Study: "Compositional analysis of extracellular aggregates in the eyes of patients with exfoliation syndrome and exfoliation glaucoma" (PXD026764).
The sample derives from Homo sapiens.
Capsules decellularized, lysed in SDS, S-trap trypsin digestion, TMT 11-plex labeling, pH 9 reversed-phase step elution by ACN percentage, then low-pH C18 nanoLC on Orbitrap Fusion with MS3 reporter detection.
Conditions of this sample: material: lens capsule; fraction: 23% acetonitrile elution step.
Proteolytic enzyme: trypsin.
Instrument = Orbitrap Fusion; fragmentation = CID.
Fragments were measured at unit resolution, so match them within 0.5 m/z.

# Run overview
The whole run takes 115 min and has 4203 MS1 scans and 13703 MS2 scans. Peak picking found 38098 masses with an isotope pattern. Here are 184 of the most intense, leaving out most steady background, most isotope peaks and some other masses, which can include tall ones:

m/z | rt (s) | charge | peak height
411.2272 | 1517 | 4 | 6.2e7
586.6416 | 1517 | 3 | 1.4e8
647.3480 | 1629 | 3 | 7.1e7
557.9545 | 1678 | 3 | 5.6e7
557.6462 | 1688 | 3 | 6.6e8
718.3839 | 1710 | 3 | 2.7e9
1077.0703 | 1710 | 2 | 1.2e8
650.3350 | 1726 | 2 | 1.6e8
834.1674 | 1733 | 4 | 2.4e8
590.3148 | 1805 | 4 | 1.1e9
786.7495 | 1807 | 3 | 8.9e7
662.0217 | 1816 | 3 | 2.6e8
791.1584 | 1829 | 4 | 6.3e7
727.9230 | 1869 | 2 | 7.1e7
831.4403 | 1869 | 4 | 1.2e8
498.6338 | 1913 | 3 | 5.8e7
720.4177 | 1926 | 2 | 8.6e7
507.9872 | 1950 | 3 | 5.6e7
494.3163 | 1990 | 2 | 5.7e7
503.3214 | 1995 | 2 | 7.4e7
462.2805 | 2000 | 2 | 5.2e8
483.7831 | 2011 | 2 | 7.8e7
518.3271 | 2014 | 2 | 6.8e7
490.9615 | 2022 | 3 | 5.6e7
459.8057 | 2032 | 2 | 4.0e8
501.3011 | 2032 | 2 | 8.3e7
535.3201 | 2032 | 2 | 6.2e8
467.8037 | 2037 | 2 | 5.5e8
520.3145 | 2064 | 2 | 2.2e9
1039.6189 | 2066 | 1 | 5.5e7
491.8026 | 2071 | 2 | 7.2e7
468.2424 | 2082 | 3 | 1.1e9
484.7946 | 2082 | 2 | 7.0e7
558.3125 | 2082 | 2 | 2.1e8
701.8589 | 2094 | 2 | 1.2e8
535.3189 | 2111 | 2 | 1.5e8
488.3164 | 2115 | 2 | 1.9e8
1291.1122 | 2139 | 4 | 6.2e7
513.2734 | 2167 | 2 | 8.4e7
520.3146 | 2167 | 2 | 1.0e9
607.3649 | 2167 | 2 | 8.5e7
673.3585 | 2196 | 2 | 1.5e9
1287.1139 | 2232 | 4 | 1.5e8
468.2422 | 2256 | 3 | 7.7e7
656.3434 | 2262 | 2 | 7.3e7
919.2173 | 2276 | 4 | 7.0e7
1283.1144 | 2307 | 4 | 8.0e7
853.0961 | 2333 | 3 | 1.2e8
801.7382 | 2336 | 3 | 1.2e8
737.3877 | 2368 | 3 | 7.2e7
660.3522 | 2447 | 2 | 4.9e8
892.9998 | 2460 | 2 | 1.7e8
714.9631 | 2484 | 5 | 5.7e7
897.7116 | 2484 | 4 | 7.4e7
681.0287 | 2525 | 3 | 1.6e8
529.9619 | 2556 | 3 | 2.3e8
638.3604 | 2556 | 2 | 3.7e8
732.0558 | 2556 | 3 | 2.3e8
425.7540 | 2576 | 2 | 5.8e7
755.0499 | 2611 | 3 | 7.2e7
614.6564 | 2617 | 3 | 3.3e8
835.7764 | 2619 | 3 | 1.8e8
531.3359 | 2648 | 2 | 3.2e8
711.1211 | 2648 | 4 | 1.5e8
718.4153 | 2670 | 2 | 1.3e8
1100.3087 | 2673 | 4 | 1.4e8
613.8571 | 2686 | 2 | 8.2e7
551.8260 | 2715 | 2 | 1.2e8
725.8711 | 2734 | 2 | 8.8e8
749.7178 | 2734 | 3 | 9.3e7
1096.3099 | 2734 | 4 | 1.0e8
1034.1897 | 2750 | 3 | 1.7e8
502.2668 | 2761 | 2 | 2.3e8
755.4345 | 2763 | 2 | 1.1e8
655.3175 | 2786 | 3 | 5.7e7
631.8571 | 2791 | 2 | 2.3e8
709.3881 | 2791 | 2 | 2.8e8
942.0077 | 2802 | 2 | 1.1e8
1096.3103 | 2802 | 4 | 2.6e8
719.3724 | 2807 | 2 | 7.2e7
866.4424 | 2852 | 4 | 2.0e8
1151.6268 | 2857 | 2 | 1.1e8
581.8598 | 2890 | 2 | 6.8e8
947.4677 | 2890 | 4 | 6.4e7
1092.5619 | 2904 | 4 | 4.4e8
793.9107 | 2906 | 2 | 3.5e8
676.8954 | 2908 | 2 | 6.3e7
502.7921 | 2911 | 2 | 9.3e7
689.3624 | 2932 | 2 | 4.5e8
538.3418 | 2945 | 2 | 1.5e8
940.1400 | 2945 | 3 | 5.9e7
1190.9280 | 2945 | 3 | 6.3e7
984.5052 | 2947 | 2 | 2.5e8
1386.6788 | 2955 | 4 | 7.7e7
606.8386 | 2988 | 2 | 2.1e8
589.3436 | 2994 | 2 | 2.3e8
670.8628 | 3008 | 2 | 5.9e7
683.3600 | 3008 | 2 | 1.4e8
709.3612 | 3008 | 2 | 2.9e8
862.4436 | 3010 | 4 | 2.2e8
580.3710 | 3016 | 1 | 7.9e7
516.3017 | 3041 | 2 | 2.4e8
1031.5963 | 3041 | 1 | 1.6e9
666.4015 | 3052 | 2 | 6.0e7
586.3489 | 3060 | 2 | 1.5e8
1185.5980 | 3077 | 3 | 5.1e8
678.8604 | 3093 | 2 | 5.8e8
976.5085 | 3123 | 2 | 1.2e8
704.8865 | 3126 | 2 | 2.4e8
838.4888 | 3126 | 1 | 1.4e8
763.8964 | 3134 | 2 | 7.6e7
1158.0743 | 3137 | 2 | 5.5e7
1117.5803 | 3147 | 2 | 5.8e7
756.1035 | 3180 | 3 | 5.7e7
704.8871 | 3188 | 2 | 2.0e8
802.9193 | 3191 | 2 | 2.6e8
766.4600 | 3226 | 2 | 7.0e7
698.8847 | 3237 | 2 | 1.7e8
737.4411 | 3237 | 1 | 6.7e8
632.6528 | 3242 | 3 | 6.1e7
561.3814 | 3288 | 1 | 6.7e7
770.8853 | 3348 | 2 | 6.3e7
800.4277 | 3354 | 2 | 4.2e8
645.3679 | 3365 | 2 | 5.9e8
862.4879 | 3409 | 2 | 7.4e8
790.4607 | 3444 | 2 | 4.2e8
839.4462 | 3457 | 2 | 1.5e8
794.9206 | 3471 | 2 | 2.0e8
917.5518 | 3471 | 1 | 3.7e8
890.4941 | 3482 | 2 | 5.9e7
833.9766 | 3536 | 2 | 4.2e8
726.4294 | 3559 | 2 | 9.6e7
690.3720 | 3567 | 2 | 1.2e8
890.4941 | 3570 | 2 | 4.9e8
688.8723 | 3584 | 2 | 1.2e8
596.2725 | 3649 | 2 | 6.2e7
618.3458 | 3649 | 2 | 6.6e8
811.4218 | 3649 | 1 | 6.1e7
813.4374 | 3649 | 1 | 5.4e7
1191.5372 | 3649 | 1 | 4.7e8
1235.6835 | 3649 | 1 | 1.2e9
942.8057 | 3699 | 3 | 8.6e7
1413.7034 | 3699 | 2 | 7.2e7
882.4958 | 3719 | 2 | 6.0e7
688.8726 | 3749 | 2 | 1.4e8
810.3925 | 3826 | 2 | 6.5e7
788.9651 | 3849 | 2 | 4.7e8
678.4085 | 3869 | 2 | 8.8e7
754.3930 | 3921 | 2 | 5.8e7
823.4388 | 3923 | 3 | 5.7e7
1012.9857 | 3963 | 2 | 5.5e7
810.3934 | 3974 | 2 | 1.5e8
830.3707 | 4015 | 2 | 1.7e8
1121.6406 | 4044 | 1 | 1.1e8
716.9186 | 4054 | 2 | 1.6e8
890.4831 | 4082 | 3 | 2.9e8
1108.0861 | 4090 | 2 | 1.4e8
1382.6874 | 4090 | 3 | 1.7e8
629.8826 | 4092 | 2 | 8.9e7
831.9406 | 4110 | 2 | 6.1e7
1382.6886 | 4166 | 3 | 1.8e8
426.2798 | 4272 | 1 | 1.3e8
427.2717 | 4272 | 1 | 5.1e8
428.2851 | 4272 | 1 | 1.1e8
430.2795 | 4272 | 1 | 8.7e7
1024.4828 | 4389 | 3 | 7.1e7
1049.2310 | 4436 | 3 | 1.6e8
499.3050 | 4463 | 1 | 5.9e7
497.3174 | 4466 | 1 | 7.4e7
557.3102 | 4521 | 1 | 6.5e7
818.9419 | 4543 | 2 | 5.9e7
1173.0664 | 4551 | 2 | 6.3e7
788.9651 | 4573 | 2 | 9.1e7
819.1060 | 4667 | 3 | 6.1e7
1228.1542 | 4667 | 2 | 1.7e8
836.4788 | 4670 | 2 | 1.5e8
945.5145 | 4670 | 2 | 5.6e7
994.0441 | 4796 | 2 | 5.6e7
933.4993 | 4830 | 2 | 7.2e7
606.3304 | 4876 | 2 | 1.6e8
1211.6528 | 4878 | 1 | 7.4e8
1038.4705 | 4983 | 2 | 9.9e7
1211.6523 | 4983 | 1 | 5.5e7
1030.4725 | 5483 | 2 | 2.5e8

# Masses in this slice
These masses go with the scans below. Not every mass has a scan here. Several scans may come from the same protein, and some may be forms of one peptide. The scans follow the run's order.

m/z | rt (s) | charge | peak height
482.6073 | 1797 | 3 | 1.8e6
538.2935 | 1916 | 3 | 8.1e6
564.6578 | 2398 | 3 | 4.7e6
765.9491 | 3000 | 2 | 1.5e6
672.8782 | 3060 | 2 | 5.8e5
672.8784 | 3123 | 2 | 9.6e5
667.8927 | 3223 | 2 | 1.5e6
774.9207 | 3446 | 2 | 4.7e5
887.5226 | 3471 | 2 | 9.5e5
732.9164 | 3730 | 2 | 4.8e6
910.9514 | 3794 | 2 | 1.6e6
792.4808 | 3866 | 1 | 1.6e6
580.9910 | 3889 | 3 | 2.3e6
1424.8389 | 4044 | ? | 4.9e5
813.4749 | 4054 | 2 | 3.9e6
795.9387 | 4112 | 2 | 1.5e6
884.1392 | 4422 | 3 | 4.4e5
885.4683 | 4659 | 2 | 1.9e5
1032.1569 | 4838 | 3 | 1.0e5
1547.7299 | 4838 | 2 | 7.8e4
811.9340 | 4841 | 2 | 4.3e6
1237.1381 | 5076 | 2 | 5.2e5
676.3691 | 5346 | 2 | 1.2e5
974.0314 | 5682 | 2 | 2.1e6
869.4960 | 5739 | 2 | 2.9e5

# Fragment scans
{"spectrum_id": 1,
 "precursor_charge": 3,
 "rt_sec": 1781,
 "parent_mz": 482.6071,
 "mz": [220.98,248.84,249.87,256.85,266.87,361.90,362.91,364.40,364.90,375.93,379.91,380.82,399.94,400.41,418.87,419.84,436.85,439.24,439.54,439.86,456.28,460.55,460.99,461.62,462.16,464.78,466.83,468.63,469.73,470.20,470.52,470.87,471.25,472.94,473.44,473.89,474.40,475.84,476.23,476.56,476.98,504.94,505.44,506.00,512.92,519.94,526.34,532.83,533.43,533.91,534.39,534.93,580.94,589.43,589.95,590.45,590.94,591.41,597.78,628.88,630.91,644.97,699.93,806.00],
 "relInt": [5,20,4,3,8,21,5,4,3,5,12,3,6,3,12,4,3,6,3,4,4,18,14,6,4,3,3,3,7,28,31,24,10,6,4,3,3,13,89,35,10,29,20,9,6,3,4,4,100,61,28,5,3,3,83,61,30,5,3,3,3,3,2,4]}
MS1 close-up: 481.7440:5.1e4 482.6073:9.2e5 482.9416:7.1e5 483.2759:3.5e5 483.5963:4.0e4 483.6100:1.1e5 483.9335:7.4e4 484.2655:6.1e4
Candidates:
1) EHLGPLASGAHK(+229.16) - 99%
Fragment matches: 248.84: b2-H2O, 266.87: b2, 361.90: b3-H2O, 362.91: b3-H2O+i, 375.93: y1, 379.91: b3, 380.82: b3+i, 418.87: b4-H2O, 419.84: b4-H2O+i, 476.56: p-H2O³⁺, 504.94: y8²⁺, 533.43: y9²⁺, 589.95: y10²⁺

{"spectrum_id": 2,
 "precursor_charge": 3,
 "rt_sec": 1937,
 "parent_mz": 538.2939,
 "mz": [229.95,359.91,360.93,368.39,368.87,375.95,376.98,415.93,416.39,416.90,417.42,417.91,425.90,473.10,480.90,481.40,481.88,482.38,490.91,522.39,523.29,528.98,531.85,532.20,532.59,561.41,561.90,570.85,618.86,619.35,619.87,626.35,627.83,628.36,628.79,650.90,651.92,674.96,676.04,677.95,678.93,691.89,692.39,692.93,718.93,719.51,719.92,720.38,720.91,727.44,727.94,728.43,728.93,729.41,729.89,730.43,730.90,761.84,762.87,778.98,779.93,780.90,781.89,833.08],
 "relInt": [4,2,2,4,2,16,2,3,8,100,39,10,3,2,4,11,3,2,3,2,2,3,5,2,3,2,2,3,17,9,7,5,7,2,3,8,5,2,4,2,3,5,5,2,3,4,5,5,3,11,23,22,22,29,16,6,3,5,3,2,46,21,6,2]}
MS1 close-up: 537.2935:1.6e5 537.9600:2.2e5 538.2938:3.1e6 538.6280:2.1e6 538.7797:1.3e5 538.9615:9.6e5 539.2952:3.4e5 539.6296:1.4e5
Candidates:
1) (+229.16)-MK(+229.16)DQ(+0.98)C(+57.02)DK(+229.16) - 70%
2) (+229.16)-MK(+229.16)DQC(+57.02)DK(+229.16) at M+1 - 15%
Either deamidation, or the instrument picked a heavier isotope.
Fragment matches, taking the likeliest candidate: 375.95: y1, 376.98: y1+i, 416.90: b3²⁺, 481.40: b4²⁺, 490.91: y2, 618.86: b6²⁺, 650.90: y3, 779.93: y4, 780.90: y4+i, 833.08: b3

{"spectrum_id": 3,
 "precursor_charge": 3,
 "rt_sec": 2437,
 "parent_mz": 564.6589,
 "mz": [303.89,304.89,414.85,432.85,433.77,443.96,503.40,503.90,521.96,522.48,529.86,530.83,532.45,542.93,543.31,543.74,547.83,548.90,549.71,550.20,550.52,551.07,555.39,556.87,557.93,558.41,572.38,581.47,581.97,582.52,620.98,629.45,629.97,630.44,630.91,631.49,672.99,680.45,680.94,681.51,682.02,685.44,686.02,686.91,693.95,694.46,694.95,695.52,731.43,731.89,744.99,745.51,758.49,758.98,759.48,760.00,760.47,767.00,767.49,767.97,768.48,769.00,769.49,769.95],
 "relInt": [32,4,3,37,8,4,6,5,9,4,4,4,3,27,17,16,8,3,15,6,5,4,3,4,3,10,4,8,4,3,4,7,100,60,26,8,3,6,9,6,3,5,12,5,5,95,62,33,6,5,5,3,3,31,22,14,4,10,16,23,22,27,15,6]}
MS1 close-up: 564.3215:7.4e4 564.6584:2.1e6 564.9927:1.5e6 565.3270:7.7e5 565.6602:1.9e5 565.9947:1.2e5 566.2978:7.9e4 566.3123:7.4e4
Candidates:
1) (+229.16)-TLIEK(+229.16)TN(+0.98)EER - 95%
Fragment matches: 303.89: y2, 432.85: y3, 433.77: y3+i, 443.96: b2, 521.96: b5²⁺, 558.41: p-H2O³⁺, 629.97: b7²⁺, 694.46: b8²⁺, 758.98: b9²⁺

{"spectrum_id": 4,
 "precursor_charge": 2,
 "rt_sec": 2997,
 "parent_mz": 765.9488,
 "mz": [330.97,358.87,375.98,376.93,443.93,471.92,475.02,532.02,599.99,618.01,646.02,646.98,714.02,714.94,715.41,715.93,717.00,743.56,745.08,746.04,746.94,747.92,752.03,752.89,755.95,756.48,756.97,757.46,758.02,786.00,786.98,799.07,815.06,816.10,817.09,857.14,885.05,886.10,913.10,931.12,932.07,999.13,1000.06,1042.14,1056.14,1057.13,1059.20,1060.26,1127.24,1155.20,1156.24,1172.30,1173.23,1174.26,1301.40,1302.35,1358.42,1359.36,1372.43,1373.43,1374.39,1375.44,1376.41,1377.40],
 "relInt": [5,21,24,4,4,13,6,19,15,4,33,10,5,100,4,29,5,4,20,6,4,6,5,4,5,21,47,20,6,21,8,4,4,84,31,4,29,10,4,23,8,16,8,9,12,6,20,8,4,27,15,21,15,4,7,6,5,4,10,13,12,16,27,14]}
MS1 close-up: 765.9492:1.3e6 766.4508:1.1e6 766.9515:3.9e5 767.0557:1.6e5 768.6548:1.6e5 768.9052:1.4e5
Candidates:
1) (+229.16)-EIQN(+0.98)AVNGVK(+229.16) - 95%
Fragment matches: 330.97: a1, 358.87: b1, 375.98: y1, 376.93: y1+i, 443.93: a2, 471.92: b2, 475.02: y2, 532.02: y3, 599.99: b3, 646.02: y4, 646.98: y4+i, 714.94: b4, 745.08: y5, 746.04: y5+i, 756.97: p-H2O²⁺, 786.00: b5, 786.98: b5+i, 799.07: y6-NH3, 816.10: y6, 817.09: y6+i, 857.14: a6, 885.05: b6, 886.10: b6+i, 913.10: y7-H2O, 931.12: y7, 932.07: y7+i, 999.13: b7, 1000.06: b7+i, 1042.14: y8-NH3, 1056.14: b8, 1057.13: b8+i, 1059.20: y8, 1060.26: y8+i, 1127.24: a9, 1155.20: b9, 1156.24: b9+i, 1172.30: y9, 1173.23: y9+i

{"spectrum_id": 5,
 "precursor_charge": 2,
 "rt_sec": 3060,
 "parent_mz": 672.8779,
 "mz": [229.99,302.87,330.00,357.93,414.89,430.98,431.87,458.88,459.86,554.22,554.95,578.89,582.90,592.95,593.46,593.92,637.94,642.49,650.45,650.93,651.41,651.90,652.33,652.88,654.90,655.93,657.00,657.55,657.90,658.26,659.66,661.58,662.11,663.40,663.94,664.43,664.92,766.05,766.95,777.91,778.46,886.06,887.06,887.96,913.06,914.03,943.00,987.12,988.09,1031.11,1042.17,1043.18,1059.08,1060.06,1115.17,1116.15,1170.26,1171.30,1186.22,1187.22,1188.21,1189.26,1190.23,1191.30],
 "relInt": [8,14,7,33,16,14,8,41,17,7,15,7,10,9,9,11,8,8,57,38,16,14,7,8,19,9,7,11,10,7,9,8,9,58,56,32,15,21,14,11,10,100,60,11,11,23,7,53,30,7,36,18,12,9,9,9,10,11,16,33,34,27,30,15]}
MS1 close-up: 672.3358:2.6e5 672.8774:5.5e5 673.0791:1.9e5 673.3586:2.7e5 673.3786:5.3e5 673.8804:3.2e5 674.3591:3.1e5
Candidates:
1) (+229.16)-QTPPLFQ(+0.98)AGR - 95%
Fragment matches: 302.87: y3, 330.00: a1, 357.93: b1, 414.89: y4-NH3, 430.98: a2, 458.88: b2, 459.86: b2+i, 578.89: y5, 663.40: p-H2O²⁺, 766.05: b5, 766.95: b5+i, 886.06: y8, 887.06: y8+i, 913.06: b6, 987.12: y9, 988.09: y9+i, 1042.17: b7, 1043.18: b7+i, 1170.26: b9

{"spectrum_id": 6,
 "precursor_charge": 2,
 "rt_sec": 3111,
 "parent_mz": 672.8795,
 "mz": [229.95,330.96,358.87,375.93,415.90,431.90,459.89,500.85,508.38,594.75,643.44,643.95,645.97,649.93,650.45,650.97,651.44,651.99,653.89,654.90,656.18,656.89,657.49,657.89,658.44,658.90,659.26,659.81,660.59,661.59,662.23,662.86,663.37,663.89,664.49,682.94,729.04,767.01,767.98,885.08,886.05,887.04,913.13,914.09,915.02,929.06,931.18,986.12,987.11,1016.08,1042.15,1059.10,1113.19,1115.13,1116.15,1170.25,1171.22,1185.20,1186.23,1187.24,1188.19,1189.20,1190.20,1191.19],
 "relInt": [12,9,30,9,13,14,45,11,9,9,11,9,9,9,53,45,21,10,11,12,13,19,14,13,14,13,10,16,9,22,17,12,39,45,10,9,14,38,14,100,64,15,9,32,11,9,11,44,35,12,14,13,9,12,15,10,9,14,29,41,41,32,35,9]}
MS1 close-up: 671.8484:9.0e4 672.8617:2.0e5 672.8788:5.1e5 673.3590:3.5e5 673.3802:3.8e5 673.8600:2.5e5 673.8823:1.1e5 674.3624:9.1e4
Candidates:
1) (+229.16)-Q(+0.98)TPPLFQAGR - 95%
Fragment matches: 330.96: a1, 358.87: b1, 431.90: a2, 459.89: b2, 653.89: b4, 663.89: p-H2O²⁺, 767.01: b5, 767.98: b5+i, 885.08: y8, 886.05: y8+i, 914.09: b6, 915.02: b6+i, 986.12: y9, 987.11: y9+i, 1042.15: b7, 1113.19: b8, 1170.25: b9, 1171.22: b9+i

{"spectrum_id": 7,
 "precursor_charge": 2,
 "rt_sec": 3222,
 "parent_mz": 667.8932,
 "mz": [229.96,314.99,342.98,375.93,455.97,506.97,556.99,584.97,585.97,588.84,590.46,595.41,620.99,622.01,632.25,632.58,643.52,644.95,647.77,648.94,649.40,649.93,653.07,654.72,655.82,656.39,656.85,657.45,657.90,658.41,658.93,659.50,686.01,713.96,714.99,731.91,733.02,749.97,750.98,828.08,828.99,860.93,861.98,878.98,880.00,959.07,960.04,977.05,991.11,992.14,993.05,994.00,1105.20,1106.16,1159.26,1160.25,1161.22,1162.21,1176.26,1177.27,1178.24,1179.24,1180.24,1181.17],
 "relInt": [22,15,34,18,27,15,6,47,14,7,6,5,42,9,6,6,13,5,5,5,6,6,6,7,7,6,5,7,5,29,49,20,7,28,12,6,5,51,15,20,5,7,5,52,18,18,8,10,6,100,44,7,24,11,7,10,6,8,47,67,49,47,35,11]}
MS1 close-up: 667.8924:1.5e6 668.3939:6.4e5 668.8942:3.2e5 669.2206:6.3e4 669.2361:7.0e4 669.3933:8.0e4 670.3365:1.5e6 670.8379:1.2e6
Candidates:
1) (+229.16)-ILEENMK(+229.16) - 98%
Fragment matches: 314.99: a1, 342.98: b1, 375.93: y1, 455.97: b2, 506.97: y2, 556.99: a3, 584.97: b3, 585.97: b3+i, 620.99: y3, 622.01: y3+i, 658.93: p-H2O²⁺, 686.01: a4, 713.96: b4, 714.99: b4+i, 749.97: y4, 750.98: y4+i, 828.08: b5, 828.99: b5+i, 878.98: y5, 880.00: y5+i, 959.07: b6, 960.04: b6+i, 992.14: y6, 993.05: y6+i

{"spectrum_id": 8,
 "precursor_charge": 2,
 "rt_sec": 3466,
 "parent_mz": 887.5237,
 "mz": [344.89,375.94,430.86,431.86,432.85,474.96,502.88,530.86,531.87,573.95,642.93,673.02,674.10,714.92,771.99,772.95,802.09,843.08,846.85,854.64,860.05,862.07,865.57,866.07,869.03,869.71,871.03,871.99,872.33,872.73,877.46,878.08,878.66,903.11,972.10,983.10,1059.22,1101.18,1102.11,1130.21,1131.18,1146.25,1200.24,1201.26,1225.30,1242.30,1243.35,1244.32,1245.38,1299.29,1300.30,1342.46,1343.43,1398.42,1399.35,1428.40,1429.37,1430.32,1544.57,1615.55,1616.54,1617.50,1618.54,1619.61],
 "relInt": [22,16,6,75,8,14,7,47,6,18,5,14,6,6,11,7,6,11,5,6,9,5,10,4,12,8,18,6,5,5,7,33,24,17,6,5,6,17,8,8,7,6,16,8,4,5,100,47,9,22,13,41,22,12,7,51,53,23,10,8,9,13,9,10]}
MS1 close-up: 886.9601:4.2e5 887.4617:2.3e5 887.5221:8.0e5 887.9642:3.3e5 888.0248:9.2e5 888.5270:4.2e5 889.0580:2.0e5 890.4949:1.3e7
Candidates:
1) (+229.16)-SDVPSGVTEVVVK(+229.16) - 99%
Fragment matches: 375.94: y1, 431.86: b2, 432.85: b2+i, 474.96: y2, 502.88: a3, 530.86: b3, 531.87: b3+i, 573.95: y3, 673.02: y4, 674.10: y4+i, 714.92: b5, 771.99: b6, 772.95: b6+i, 802.09: y5, 843.08: a7, 871.03: b7, 871.99: b7+i, 878.08: p-H2O²⁺, 903.11: y6, 972.10: b8, 1059.22: y8, 1101.18: b9, 1102.11: b9+i, 1146.25: y9, 1200.24: b10, 1201.26: b10+i, 1225.30: y10-H2O, 1243.35: y10, 1244.32: y10+i, 1299.29: b11, 1300.30: b11+i, 1342.46: y11, 1343.43: y11+i, 1398.42: b12, 1399.35: b12+i

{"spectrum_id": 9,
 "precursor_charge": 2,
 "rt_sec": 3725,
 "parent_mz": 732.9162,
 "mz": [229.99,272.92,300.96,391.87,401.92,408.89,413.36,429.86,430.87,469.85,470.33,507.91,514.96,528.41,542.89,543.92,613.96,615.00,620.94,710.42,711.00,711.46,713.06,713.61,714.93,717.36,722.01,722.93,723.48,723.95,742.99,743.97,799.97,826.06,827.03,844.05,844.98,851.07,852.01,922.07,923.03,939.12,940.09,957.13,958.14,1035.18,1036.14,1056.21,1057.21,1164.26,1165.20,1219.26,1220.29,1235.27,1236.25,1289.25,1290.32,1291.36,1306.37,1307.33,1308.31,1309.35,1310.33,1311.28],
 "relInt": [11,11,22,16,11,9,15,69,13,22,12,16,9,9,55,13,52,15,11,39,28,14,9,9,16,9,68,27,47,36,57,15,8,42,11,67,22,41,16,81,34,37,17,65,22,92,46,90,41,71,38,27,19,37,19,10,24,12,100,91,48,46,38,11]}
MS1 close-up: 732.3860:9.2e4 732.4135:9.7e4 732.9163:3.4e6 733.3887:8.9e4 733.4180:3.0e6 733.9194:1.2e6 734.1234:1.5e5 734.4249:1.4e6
Candidates:
1) (+229.16)-AELAETIVYAR - 99%
Fragment matches: 272.92: a1, 300.96: b1, 391.87: y3-NH3, 401.92: a2, 408.89: y3, 429.86: b2, 430.87: b2+i, 507.91: y4, 514.96: a3, 542.89: b3, 543.92: b3+i, 613.96: b4, 615.00: b4+i, 620.94: y5, 722.01: y6, 722.93: y6+i, 723.48: p-H2O²⁺, 742.99: b5, 743.97: b5+i, 826.06: b6-H2O, 827.03: b6-H2O+i, 844.05: b6, 844.98: b6+i, 851.07: y7, 852.01: y7+i, 922.07: y8, 923.03: y8+i, 939.12: b7-H2O, 940.09: b7-H2O+i, 957.13: b7, 958.14: b7+i, 1035.18: y9, 1036.14: y9+i, 1056.21: b8, 1057.21: b8+i, 1164.26: y10, 1165.20: y10+i, 1219.26: b9, 1220.29: b9+i, 1290.32: b10, 1291.36: b10+i

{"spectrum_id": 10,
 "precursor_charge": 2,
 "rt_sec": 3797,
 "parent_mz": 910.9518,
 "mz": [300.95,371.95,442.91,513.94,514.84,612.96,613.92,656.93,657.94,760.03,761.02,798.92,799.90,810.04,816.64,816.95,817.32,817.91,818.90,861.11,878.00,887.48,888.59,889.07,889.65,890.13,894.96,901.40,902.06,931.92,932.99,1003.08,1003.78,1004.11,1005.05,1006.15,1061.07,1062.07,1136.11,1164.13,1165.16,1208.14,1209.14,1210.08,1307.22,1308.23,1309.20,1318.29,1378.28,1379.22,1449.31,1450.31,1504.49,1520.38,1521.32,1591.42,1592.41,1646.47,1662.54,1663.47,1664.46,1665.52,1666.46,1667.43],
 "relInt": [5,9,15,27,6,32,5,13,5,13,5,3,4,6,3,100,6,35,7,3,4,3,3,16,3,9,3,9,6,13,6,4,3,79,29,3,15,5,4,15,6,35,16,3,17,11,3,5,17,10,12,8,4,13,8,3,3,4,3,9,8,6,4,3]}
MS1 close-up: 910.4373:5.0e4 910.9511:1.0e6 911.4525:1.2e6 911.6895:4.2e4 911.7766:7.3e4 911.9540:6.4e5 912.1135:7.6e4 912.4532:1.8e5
Candidates:
1) (+229.16)-AAAAVFEDC(+57.02)PGWAAR - 99%
Fragment matches: 300.95: b1, 371.95: b2, 442.91: b3, 513.94: b4, 514.84: b4+i, 612.96: b5, 613.92: b5+i, 656.93: y6, 657.94: y6+i, 760.03: b6, 761.02: b6+i, 798.92: y7-H2O, 799.90: y7-NH3, 816.95: y7, 861.11: a7, 889.07: b7, 931.92: y8, 932.99: y8+i, 1004.11: b8, 1005.05: b8+i, 1061.07: y9, 1062.07: y9+i, 1136.11: a9, 1164.13: b9, 1165.16: b9+i, 1208.14: y10, 1209.14: y10+i, 1307.22: y11, 1308.23: y11+i, 1318.29: b11, 1378.28: y12, 1379.22: y12+i, 1449.31: y13, 1450.31: y13+i, 1504.49: b12, 1520.38: y14, 1521.32: y14+i, 1646.47: b14

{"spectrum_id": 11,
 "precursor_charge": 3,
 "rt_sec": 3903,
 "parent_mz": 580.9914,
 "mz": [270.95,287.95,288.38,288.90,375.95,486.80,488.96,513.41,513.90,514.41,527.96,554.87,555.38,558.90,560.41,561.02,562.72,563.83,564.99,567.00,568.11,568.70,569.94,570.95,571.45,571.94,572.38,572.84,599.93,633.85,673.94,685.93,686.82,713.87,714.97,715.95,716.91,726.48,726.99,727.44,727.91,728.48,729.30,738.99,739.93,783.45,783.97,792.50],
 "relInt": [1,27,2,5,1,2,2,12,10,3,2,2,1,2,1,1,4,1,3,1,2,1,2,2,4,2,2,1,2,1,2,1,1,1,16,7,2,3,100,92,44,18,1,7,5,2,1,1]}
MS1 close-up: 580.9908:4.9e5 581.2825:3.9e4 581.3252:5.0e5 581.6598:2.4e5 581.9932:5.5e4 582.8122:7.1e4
Candidates:
1) (+229.16)-GEALDALRPWDLR - 95%
Fragment matches: 287.95: y2, 513.41: y8²⁺, 527.96: b8²⁺, 714.97: b5, 715.95: b5+i, 726.99: b11²⁺

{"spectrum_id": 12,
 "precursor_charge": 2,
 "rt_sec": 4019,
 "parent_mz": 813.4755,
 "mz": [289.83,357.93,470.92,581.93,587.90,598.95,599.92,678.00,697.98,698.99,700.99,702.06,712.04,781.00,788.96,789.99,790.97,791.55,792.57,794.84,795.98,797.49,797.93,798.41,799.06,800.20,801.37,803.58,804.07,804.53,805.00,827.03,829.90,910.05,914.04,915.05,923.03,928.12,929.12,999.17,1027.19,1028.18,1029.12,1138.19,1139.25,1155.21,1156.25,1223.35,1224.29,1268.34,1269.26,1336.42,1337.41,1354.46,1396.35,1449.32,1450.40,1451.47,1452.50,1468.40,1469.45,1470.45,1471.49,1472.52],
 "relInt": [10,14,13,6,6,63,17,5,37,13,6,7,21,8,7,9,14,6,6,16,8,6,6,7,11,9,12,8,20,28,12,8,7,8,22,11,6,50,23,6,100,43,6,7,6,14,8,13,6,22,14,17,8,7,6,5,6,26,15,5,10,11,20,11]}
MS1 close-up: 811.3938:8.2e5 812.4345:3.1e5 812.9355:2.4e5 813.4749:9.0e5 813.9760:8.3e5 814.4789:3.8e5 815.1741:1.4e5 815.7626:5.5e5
Candidates:
1) (+229.16)-QLQLSEVPVLDR - 99%
Fragment matches: 289.83: y2, 357.93: b1, 470.92: b2, 598.95: y5 or b3, 697.98: y6, 698.99: y6+i, 712.04: b4, 781.00: b5-H2O, 799.06: b5, 804.07: p-H2O²⁺, 827.03: y7, 910.05: b6-H2O, 914.04: y8, 915.05: y8+i, 928.12: b6, 929.12: b6+i, 999.17: a7, 1027.19: y9, 1028.18: y9+i, 1138.19: y10-NH3, 1139.25: y10-NH3+i, 1155.21: y10, 1156.25: y10+i, 1223.35: b9, 1224.29: b9+i, 1268.34: y11, 1269.26: y11+i, 1336.42: b10, 1337.41: b10+i, 1451.47: b11, 1452.50: b11+i

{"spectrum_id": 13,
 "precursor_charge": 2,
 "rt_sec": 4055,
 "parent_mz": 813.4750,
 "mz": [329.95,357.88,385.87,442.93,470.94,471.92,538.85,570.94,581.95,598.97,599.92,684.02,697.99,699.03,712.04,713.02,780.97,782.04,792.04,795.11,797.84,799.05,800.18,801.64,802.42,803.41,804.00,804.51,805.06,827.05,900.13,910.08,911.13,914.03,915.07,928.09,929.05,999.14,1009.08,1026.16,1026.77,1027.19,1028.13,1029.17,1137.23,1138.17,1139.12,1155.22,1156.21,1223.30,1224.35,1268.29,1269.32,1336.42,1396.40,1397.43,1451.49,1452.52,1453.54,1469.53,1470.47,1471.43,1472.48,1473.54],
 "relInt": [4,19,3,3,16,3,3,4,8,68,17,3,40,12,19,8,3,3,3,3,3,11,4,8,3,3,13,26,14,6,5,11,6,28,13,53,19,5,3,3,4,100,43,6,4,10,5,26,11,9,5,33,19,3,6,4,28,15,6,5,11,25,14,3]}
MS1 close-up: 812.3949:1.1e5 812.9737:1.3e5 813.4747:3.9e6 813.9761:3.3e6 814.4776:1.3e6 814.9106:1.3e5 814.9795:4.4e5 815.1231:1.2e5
Same precursor as scan 12. The peaks in common include scan 12's b10, b11, y6, y7, y8, y9, y10 and y11.
Candidates:
1) (+229.16)-QLQLSEVPVLDR - 99%
Fragment matches: 329.95: a1, 357.88: b1, 385.87: y3-NH3, 442.93: a2, 470.94: b2, 471.92: b2+i, 570.94: a3, 581.95: b3-NH3 or y5-NH3, 598.97: y5 or b3, 684.02: a4, 697.99: y6, 699.03: y6+i, 712.04: b4, 713.02: b4+i, 799.05: b5, 800.18: b5+i, 804.00: p-H2O²⁺, 805.06: p-NH3²⁺, 827.05: y7, 900.13: a6, 910.08: b6-H2O, 914.03: y8, 915.07: y8+i, 928.09: b6, 929.05: b6+i, 999.14: a7, 1027.19: y9, 1028.13: y9+i, 1137.23: y10-H2O, 1138.17: y10-NH3, 1139.12: y10-NH3+i, 1155.22: y10, 1156.21: y10+i, 1223.30: b9, 1224.35: b9+i, 1268.29: y11, 1269.32: y11+i, 1336.42: b10, 1451.49: b11, 1452.52: b11+i

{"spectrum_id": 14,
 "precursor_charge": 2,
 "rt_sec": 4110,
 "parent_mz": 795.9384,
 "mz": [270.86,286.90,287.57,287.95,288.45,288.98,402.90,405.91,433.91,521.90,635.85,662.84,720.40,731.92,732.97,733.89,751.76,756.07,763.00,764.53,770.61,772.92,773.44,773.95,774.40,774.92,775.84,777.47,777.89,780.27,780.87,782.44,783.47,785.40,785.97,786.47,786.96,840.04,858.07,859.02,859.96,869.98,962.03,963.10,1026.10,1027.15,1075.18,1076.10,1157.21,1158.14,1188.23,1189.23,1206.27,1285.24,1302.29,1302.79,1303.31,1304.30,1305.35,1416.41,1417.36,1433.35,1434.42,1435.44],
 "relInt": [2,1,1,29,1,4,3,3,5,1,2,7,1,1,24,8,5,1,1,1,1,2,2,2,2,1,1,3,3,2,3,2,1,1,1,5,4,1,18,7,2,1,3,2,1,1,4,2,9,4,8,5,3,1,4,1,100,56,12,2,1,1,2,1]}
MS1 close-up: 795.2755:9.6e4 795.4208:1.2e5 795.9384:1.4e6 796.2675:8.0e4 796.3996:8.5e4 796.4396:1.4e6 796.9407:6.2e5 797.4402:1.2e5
Candidates:
1) (+229.16)-GFPSDTQLLDLR - 90%
Fragment matches: 287.95: y2, 402.90: y3, 405.91: a2, 433.91: b2, 732.97: b5, 733.89: b5+i, 858.07: y7, 859.02: y7+i, 962.03: b7, 963.10: b7+i, 1075.18: b8, 1076.10: b8+i, 1157.21: y10, 1158.14: y10+i, 1188.23: b9, 1189.23: b9+i, 1303.31: b10, 1304.30: y11, 1305.35: y11+i, 1416.41: b11, 1417.36: b11+i

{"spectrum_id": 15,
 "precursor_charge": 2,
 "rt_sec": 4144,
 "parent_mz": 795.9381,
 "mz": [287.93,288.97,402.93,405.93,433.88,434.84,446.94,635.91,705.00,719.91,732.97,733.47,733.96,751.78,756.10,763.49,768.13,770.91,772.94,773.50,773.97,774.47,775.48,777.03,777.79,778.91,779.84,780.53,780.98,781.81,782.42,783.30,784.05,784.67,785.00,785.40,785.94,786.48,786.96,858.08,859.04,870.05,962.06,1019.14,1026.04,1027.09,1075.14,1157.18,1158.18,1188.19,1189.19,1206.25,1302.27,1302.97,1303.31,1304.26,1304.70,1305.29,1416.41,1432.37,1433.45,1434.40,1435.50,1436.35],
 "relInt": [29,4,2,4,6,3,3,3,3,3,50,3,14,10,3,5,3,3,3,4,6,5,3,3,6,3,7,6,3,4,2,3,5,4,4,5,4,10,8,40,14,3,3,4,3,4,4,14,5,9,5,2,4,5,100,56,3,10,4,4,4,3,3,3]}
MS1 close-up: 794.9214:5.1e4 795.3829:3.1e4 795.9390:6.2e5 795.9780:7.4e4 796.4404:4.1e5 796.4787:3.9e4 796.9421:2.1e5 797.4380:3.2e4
The same precursor as scan 14. Recurring here: that scan's b8, b9, b10, b11, y2, y3, y7 and y10.
Candidates:
1) (+229.16)-GFPSDTQLLDLR - 90%
Fragment matches: 287.93: y2, 402.93: y3, 405.93: a2, 433.88: b2, 705.00: a5, 732.97: b5, 786.48: p-H2O²⁺, 858.08: y7, 859.04: y7+i, 962.06: b7, 1075.14: b8, 1157.18: y10, 1158.18: y10+i, 1188.19: b9, 1189.19: b9+i, 1303.31: b10, 1416.41: b11

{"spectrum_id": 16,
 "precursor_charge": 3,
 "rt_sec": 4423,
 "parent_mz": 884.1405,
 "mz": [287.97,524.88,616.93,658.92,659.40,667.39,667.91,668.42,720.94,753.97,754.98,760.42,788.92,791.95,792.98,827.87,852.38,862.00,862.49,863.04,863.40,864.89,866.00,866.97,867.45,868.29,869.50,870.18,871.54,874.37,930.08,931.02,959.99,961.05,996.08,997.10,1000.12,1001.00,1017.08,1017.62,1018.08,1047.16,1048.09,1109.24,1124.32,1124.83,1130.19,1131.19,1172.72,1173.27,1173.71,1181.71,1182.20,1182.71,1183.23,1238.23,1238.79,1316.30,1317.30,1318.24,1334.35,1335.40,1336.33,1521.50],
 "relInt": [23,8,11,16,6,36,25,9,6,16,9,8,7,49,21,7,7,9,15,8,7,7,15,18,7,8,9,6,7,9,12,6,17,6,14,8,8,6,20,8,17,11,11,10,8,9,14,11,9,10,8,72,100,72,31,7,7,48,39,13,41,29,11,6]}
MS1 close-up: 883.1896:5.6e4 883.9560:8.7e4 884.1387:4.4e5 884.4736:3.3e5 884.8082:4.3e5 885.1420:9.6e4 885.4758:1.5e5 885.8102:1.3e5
Candidates:
1) (+229.16)-FASQ(+0.98)GAPAGLGEPQLELHTLDLR - 90%
Fragment matches: 287.97: y2, 616.93: y5, 667.39: y11²⁺, 720.94: b5, 753.97: y6, 754.98: y6+i, 760.42: y13²⁺, 791.95: b6, 792.98: b6+i, 827.87: b15²⁺, 930.08: y17²⁺, 996.08: y8, 997.10: y8+i, 1000.12: b9-NH3, 1001.00: b9-NH3+i, 1017.62: b18²⁺, 1109.24: y9, 1124.83: b20²⁺, 1130.19: b10, 1131.19: b10+i, 1172.72: b21-H2O²⁺, 1182.20: b21²⁺, 1238.23: b22²⁺, 1316.30: b12, 1317.30: b12+i, 1334.35: y11, 1335.40: y11+i

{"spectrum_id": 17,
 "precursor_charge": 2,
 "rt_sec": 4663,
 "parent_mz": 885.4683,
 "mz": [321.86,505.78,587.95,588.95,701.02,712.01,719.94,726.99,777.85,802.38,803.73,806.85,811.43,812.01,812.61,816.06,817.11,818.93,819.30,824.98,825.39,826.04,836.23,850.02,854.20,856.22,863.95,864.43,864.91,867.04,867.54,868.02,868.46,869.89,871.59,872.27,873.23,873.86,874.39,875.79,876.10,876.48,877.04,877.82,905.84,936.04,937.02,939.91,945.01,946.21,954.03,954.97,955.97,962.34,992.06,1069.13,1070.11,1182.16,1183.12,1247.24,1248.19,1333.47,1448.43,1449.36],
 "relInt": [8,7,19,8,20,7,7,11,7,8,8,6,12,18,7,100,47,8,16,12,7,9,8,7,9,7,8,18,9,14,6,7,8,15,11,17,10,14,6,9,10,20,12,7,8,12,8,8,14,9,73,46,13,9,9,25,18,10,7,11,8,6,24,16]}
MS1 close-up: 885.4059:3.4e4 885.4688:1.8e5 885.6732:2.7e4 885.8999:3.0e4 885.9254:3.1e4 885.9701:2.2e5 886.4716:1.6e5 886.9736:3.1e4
Candidates:
1) (+229.16)-ASSIIDELFQDRF - 95%
Fragment matches: 321.86: y2, 587.95: b4, 588.95: b4+i, 701.02: b5, 712.01: y5, 816.06: b6, 817.11: b6+i, 824.98: y6, 876.10: p-H2O²⁺, 936.04: y7-H2O, 954.03: y7, 954.97: y7+i, 1069.13: y8, 1070.11: y8+i, 1182.16: y9, 1183.12: y9+i, 1333.47: b10, 1448.43: b11, 1449.36: b11+i

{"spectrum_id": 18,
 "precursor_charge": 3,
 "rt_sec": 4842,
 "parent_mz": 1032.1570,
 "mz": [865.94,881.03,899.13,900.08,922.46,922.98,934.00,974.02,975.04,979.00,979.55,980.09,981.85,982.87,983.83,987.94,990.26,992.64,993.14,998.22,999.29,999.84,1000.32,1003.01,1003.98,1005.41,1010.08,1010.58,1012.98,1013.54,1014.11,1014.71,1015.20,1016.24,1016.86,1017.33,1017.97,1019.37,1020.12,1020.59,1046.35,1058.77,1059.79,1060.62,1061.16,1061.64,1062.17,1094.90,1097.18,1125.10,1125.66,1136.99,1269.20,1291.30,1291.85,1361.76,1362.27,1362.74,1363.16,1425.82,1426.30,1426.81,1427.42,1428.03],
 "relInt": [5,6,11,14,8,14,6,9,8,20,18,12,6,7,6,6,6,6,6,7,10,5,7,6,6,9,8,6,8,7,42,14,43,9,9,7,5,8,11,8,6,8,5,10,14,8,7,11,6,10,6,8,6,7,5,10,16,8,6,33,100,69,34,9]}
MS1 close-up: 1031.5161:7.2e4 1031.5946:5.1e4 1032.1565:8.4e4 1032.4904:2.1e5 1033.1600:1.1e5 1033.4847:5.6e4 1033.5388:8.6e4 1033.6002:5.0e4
Candidates:
1) (+229.16)-FC(+57.02)DVK(+229.16)DETYDLLYQQC(+57.02)DAQPGA - 90%
Fragment matches: 922.98: b11²⁺, 979.55: b12²⁺, 1061.16: b13²⁺, 1125.10: b14²⁺, 1269.20: b16²⁺, 1362.27: b18²⁺, 1426.30: b19²⁺

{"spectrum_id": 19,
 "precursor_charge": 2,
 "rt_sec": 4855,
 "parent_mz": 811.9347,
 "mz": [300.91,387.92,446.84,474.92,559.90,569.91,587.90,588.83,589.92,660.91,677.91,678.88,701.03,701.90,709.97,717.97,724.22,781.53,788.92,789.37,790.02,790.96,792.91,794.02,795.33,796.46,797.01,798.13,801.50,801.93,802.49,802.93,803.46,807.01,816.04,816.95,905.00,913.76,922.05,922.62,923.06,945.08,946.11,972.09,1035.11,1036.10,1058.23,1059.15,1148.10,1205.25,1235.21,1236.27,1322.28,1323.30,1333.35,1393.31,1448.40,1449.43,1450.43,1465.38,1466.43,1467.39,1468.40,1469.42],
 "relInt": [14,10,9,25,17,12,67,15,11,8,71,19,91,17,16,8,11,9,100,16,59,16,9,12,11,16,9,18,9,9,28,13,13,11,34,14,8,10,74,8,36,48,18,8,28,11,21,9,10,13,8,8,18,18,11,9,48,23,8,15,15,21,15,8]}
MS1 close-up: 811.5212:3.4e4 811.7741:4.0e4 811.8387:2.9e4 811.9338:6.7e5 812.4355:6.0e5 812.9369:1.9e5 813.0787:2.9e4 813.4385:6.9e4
Relative to scan 17, the neutral mass is about 147.07 Da lighter. Shared peaks include that scan's b4, b5, b6, b10 and b11. Moved by the same mass: scan 17's y6 to 677.91 (y5 here), y7 to 807.01 (y6 here), y8 to 922.05 (y7 here), y9 to 1035.11 (y8 here).
Candidates:
1) (+229.16)-ASSIIDELFQDR - 99%
Fragment matches: 300.91: b1, 387.92: b2, 446.84: a3, 474.92: b3, 559.90: a4, 569.91: b4-H2O, 587.90: b4, 588.83: b4+i, 660.91: y5-NH3, 677.91: y5, 678.88: y5+i, 701.03: b5, 701.90: b5+i, 798.13: b6-H2O, 802.49: p-H2O²⁺, 807.01: y6, 816.04: b6, 816.95: b6+i, 905.00: y7-NH3, 922.05: y7, 945.08: b7, 946.11: b7+i, 1035.11: y8, 1036.10: y8+i, 1058.23: b8, 1059.15: b8+i, 1148.10: y9, 1205.25: b9, 1235.21: y10, 1322.28: y11, 1323.30: y11+i, 1333.35: b10, 1448.40: b11, 1449.43: b11+i

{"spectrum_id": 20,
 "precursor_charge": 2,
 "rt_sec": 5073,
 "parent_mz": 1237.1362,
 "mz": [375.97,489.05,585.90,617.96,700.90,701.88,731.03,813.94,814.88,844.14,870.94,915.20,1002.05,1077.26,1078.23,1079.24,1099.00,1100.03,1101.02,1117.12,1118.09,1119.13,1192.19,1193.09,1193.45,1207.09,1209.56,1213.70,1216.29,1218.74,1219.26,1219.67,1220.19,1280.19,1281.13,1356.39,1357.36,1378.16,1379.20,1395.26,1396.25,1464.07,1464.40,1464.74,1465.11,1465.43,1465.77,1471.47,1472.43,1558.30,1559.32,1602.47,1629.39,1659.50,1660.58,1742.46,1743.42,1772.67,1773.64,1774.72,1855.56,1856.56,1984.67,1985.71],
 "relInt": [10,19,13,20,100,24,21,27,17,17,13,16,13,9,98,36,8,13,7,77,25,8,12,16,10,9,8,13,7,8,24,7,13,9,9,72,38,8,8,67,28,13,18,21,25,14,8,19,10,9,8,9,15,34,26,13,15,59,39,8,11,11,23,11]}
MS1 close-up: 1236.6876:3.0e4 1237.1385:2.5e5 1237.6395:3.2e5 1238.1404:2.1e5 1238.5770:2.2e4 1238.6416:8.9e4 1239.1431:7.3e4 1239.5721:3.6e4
Candidates:
1) (+229.16)-GNANDIGMDYDYALLELK(+229.16) - 99%
Fragment matches: 375.97: y1, 489.05: y2, 585.90: b4, 617.96: y3, 700.90: b5, 701.88: b5+i, 731.03: y4, 813.94: b6, 814.88: b6+i, 844.14: y5, 915.20: y6, 1002.05: b8, 1078.23: y7, 1079.24: y7+i, 1100.03: b9-NH3, 1101.02: b9-NH3+i, 1117.12: b9, 1118.09: b9+i, 1193.45: y8, 1280.19: b10, 1281.13: b10+i, 1356.39: y9, 1357.36: y9+i, 1378.16: b11-NH3, 1379.20: b11-NH3+i, 1395.26: b11, 1396.25: b11+i, 1471.47: y10, 1472.43: y10+i, 1558.30: b12, 1559.32: b12+i, 1602.47: y11, 1629.39: b13, 1659.50: y12, 1660.58: y12+i, 1742.46: b14, 1743.42: b14+i, 1772.67: y13, 1773.64: y13+i, 1855.56: b15, 1856.56: b15+i, 1984.67: b16 or y15-NH3

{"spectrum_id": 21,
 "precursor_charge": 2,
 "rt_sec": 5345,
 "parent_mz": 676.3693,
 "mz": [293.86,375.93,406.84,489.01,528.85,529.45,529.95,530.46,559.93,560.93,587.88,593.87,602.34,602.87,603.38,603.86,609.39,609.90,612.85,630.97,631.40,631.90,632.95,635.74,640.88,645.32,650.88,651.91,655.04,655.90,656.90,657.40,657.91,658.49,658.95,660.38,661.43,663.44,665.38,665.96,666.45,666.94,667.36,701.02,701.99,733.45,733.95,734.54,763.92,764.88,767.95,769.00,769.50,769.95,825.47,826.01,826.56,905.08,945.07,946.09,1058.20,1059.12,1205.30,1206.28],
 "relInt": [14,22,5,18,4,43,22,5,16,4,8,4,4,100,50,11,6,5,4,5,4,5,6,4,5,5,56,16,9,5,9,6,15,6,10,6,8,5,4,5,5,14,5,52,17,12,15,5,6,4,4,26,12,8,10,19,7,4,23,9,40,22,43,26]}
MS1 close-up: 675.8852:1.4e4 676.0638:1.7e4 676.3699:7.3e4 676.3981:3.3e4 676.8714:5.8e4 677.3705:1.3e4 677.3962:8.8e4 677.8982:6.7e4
Compared with scan 19, the neutral mass is about 271.13 Da lighter. Shared peaks include scan 19's b4, b5, b7, b8 and b9. Moved by the same mass: that scan's y5 to 406.84 (y3 here), y7 to 650.88 (y5 here), y8 to 763.92 (y6 here).
Candidates:
1) (+229.16)-ASSIIDELFQ - 90%
Fragment matches: 293.86: y2, 406.84: y3, 559.93: a4, 587.88: b4, 632.95: y5-H2O, 650.88: y5, 651.91: y5+i, 666.94: p-H2O²⁺, 701.02: b5, 701.99: b5+i, 763.92: y6, 764.88: y6+i, 945.07: b7, 946.09: b7+i, 1058.20: b8, 1059.12: b8+i, 1205.30: b9, 1206.28: b9+i

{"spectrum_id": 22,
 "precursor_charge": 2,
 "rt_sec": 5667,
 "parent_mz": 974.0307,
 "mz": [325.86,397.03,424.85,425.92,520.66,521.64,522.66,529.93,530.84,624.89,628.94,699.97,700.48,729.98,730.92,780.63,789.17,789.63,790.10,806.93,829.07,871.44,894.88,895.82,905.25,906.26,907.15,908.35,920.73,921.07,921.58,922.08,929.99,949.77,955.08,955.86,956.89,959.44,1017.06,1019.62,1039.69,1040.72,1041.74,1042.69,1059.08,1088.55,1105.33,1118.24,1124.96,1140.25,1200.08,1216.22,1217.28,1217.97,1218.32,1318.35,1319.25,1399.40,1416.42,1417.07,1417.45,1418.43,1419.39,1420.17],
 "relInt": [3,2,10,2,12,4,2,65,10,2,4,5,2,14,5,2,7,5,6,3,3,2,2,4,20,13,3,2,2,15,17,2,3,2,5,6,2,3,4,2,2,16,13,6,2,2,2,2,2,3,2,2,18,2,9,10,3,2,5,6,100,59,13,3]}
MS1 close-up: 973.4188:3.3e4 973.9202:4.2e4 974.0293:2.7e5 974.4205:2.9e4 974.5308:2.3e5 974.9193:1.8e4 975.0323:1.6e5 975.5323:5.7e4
Candidates:
1) (+229.16)-LFDSDPITVTVPVEVS - 25%
Fragment matches: 529.93: y5, 530.84: y5+i, 628.94: y6, 729.98: y7, 730.92: y7+i, 789.17: b5-H2O, 806.93: b5, 829.07: y8, 1017.06: b7, 1118.24: b8, 1140.25: y11, 1217.28: b9, 1318.35: b10, 1319.25: b10+i, 1399.40: b11-H2O, 1417.45: b11, 1418.43: b11+i

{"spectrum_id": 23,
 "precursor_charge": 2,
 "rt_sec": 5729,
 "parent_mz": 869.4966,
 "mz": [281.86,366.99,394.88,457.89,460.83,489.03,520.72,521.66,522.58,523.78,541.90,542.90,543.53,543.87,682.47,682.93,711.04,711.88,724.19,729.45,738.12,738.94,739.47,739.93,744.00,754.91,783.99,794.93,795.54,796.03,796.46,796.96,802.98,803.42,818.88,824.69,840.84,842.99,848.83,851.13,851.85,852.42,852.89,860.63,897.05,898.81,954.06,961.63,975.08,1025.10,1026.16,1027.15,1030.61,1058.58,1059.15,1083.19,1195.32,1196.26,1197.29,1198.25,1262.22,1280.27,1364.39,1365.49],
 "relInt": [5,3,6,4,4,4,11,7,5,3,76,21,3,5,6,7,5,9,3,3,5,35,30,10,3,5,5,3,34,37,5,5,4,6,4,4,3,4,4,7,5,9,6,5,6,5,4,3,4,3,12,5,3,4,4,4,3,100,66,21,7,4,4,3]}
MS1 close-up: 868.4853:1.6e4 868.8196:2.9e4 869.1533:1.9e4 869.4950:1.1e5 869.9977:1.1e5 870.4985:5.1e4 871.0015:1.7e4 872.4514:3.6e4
Candidates:
1) (+229.16)-EVPTGALEGLPALLE - 98%
Fragment matches: 457.89: b2, 541.90: y5, 542.90: y5+i, 783.99: b6, 897.05: b7, 1026.16: b8, 1027.15: b8+i, 1083.19: b9, 1196.26: b10, 1197.29: b10+i, 1280.27: y13, 1364.39: b12, 1365.49: b12+i

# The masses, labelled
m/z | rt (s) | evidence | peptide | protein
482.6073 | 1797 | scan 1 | EHLGPLASGAHK(+229.16) | LEFTY2 (or a close relative)
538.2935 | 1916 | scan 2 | (+229.16)-MK(+229.16)DQ(+0.98)C(+57.02)DK(+229.16) (uncertain) | CLU
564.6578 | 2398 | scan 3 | (+229.16)-TLIEK(+229.16)TN(+0.98)EER | CLU
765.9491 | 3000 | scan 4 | (+229.16)-EIQN(+0.98)AVNGVK(+229.16) | CLU
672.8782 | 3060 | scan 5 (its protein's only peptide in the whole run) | (+229.16)-QTPPLFQ(+0.98)AGR | METRN (rests on one peptide)
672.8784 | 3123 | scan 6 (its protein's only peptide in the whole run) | (+229.16)-Q(+0.98)TPPLFQAGR | METRN (rests on one peptide)
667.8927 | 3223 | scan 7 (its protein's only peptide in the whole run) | (+229.16)-ILEENMK(+229.16) | WNT7A (rests on one peptide)
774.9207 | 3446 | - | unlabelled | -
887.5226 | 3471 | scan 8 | (+229.16)-SDVPSGVTEVVVK(+229.16) | CLU
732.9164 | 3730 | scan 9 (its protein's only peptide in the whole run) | (+229.16)-AELAETIVYAR | CCDC3 (rests on one peptide)
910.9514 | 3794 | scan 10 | (+229.16)-AAAAVFEDC(+57.02)PGWAAR | CHADL
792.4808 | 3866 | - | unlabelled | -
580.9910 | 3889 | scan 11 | (+229.16)-GEALDALRPWDLR | CHADL
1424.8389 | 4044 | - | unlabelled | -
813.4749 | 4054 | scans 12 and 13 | (+229.16)-QLQLSEVPVLDR | LEFTY2
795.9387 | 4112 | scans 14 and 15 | (+229.16)-GFPSDTQLLDLR | CHADL
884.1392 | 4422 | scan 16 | (+229.16)-FASQ(+0.98)GAPAGLGEPQLELHTLDLR | LEFTY2
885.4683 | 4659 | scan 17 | (+229.16)-ASSIIDELFQDRF | CLU
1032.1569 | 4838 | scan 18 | (+229.16)-FC(+57.02)DVK(+229.16)DETYDLLYQQC(+57.02)DAQPGA | PRSS23
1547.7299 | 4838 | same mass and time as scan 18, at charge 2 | (+229.16)-FC(+57.02)DVK(+229.16)DETYDLLYQQC(+57.02)DAQPGA | PRSS23
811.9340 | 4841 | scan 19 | (+229.16)-ASSIIDELFQDR | CLU
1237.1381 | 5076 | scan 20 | (+229.16)-GNANDIGMDYDYALLELK(+229.16) | PRSS23
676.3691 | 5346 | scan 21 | (+229.16)-ASSIIDELFQ | CLU
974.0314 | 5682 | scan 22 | (+229.16)-LFDSDPITVTVPVEVS (only a guess) | CLU, if the peptide is right
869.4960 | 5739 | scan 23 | (+229.16)-EVPTGALEGLPALLE | CHADL

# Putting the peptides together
- Scans 1, 12, 13 and 16: 3 peptides of Left-right determination factor 2 (LEFTY2, O00292). These scans cover residues 34-45, 206-217 and 221-243 of its 366 residues. 1 of the peptides could also come from a close relative.
- Scans 2, 3, 4, 8, 17, 19 and 21: 7 peptides of Clusterin (CLU, P10909). These scans cover residues 45-54, 58-67, 183-195, 298-304 and 396-408 of its 449 residues. Scan 22 may belong here too.
- Scans 10, 11, 14, 15 and 23: 4 peptides of Chondroadherin-like protein (CHADL, Q6NUI6). These scans cover residues 344-356, 422-433, 583-597 and 714-728 of its 762 residues.
- Scans 18 and 20: 2 peptides of Serine protease 23 (PRSS23, O95084). These scans cover residues 236-253 and 294-315 of its 383 residues.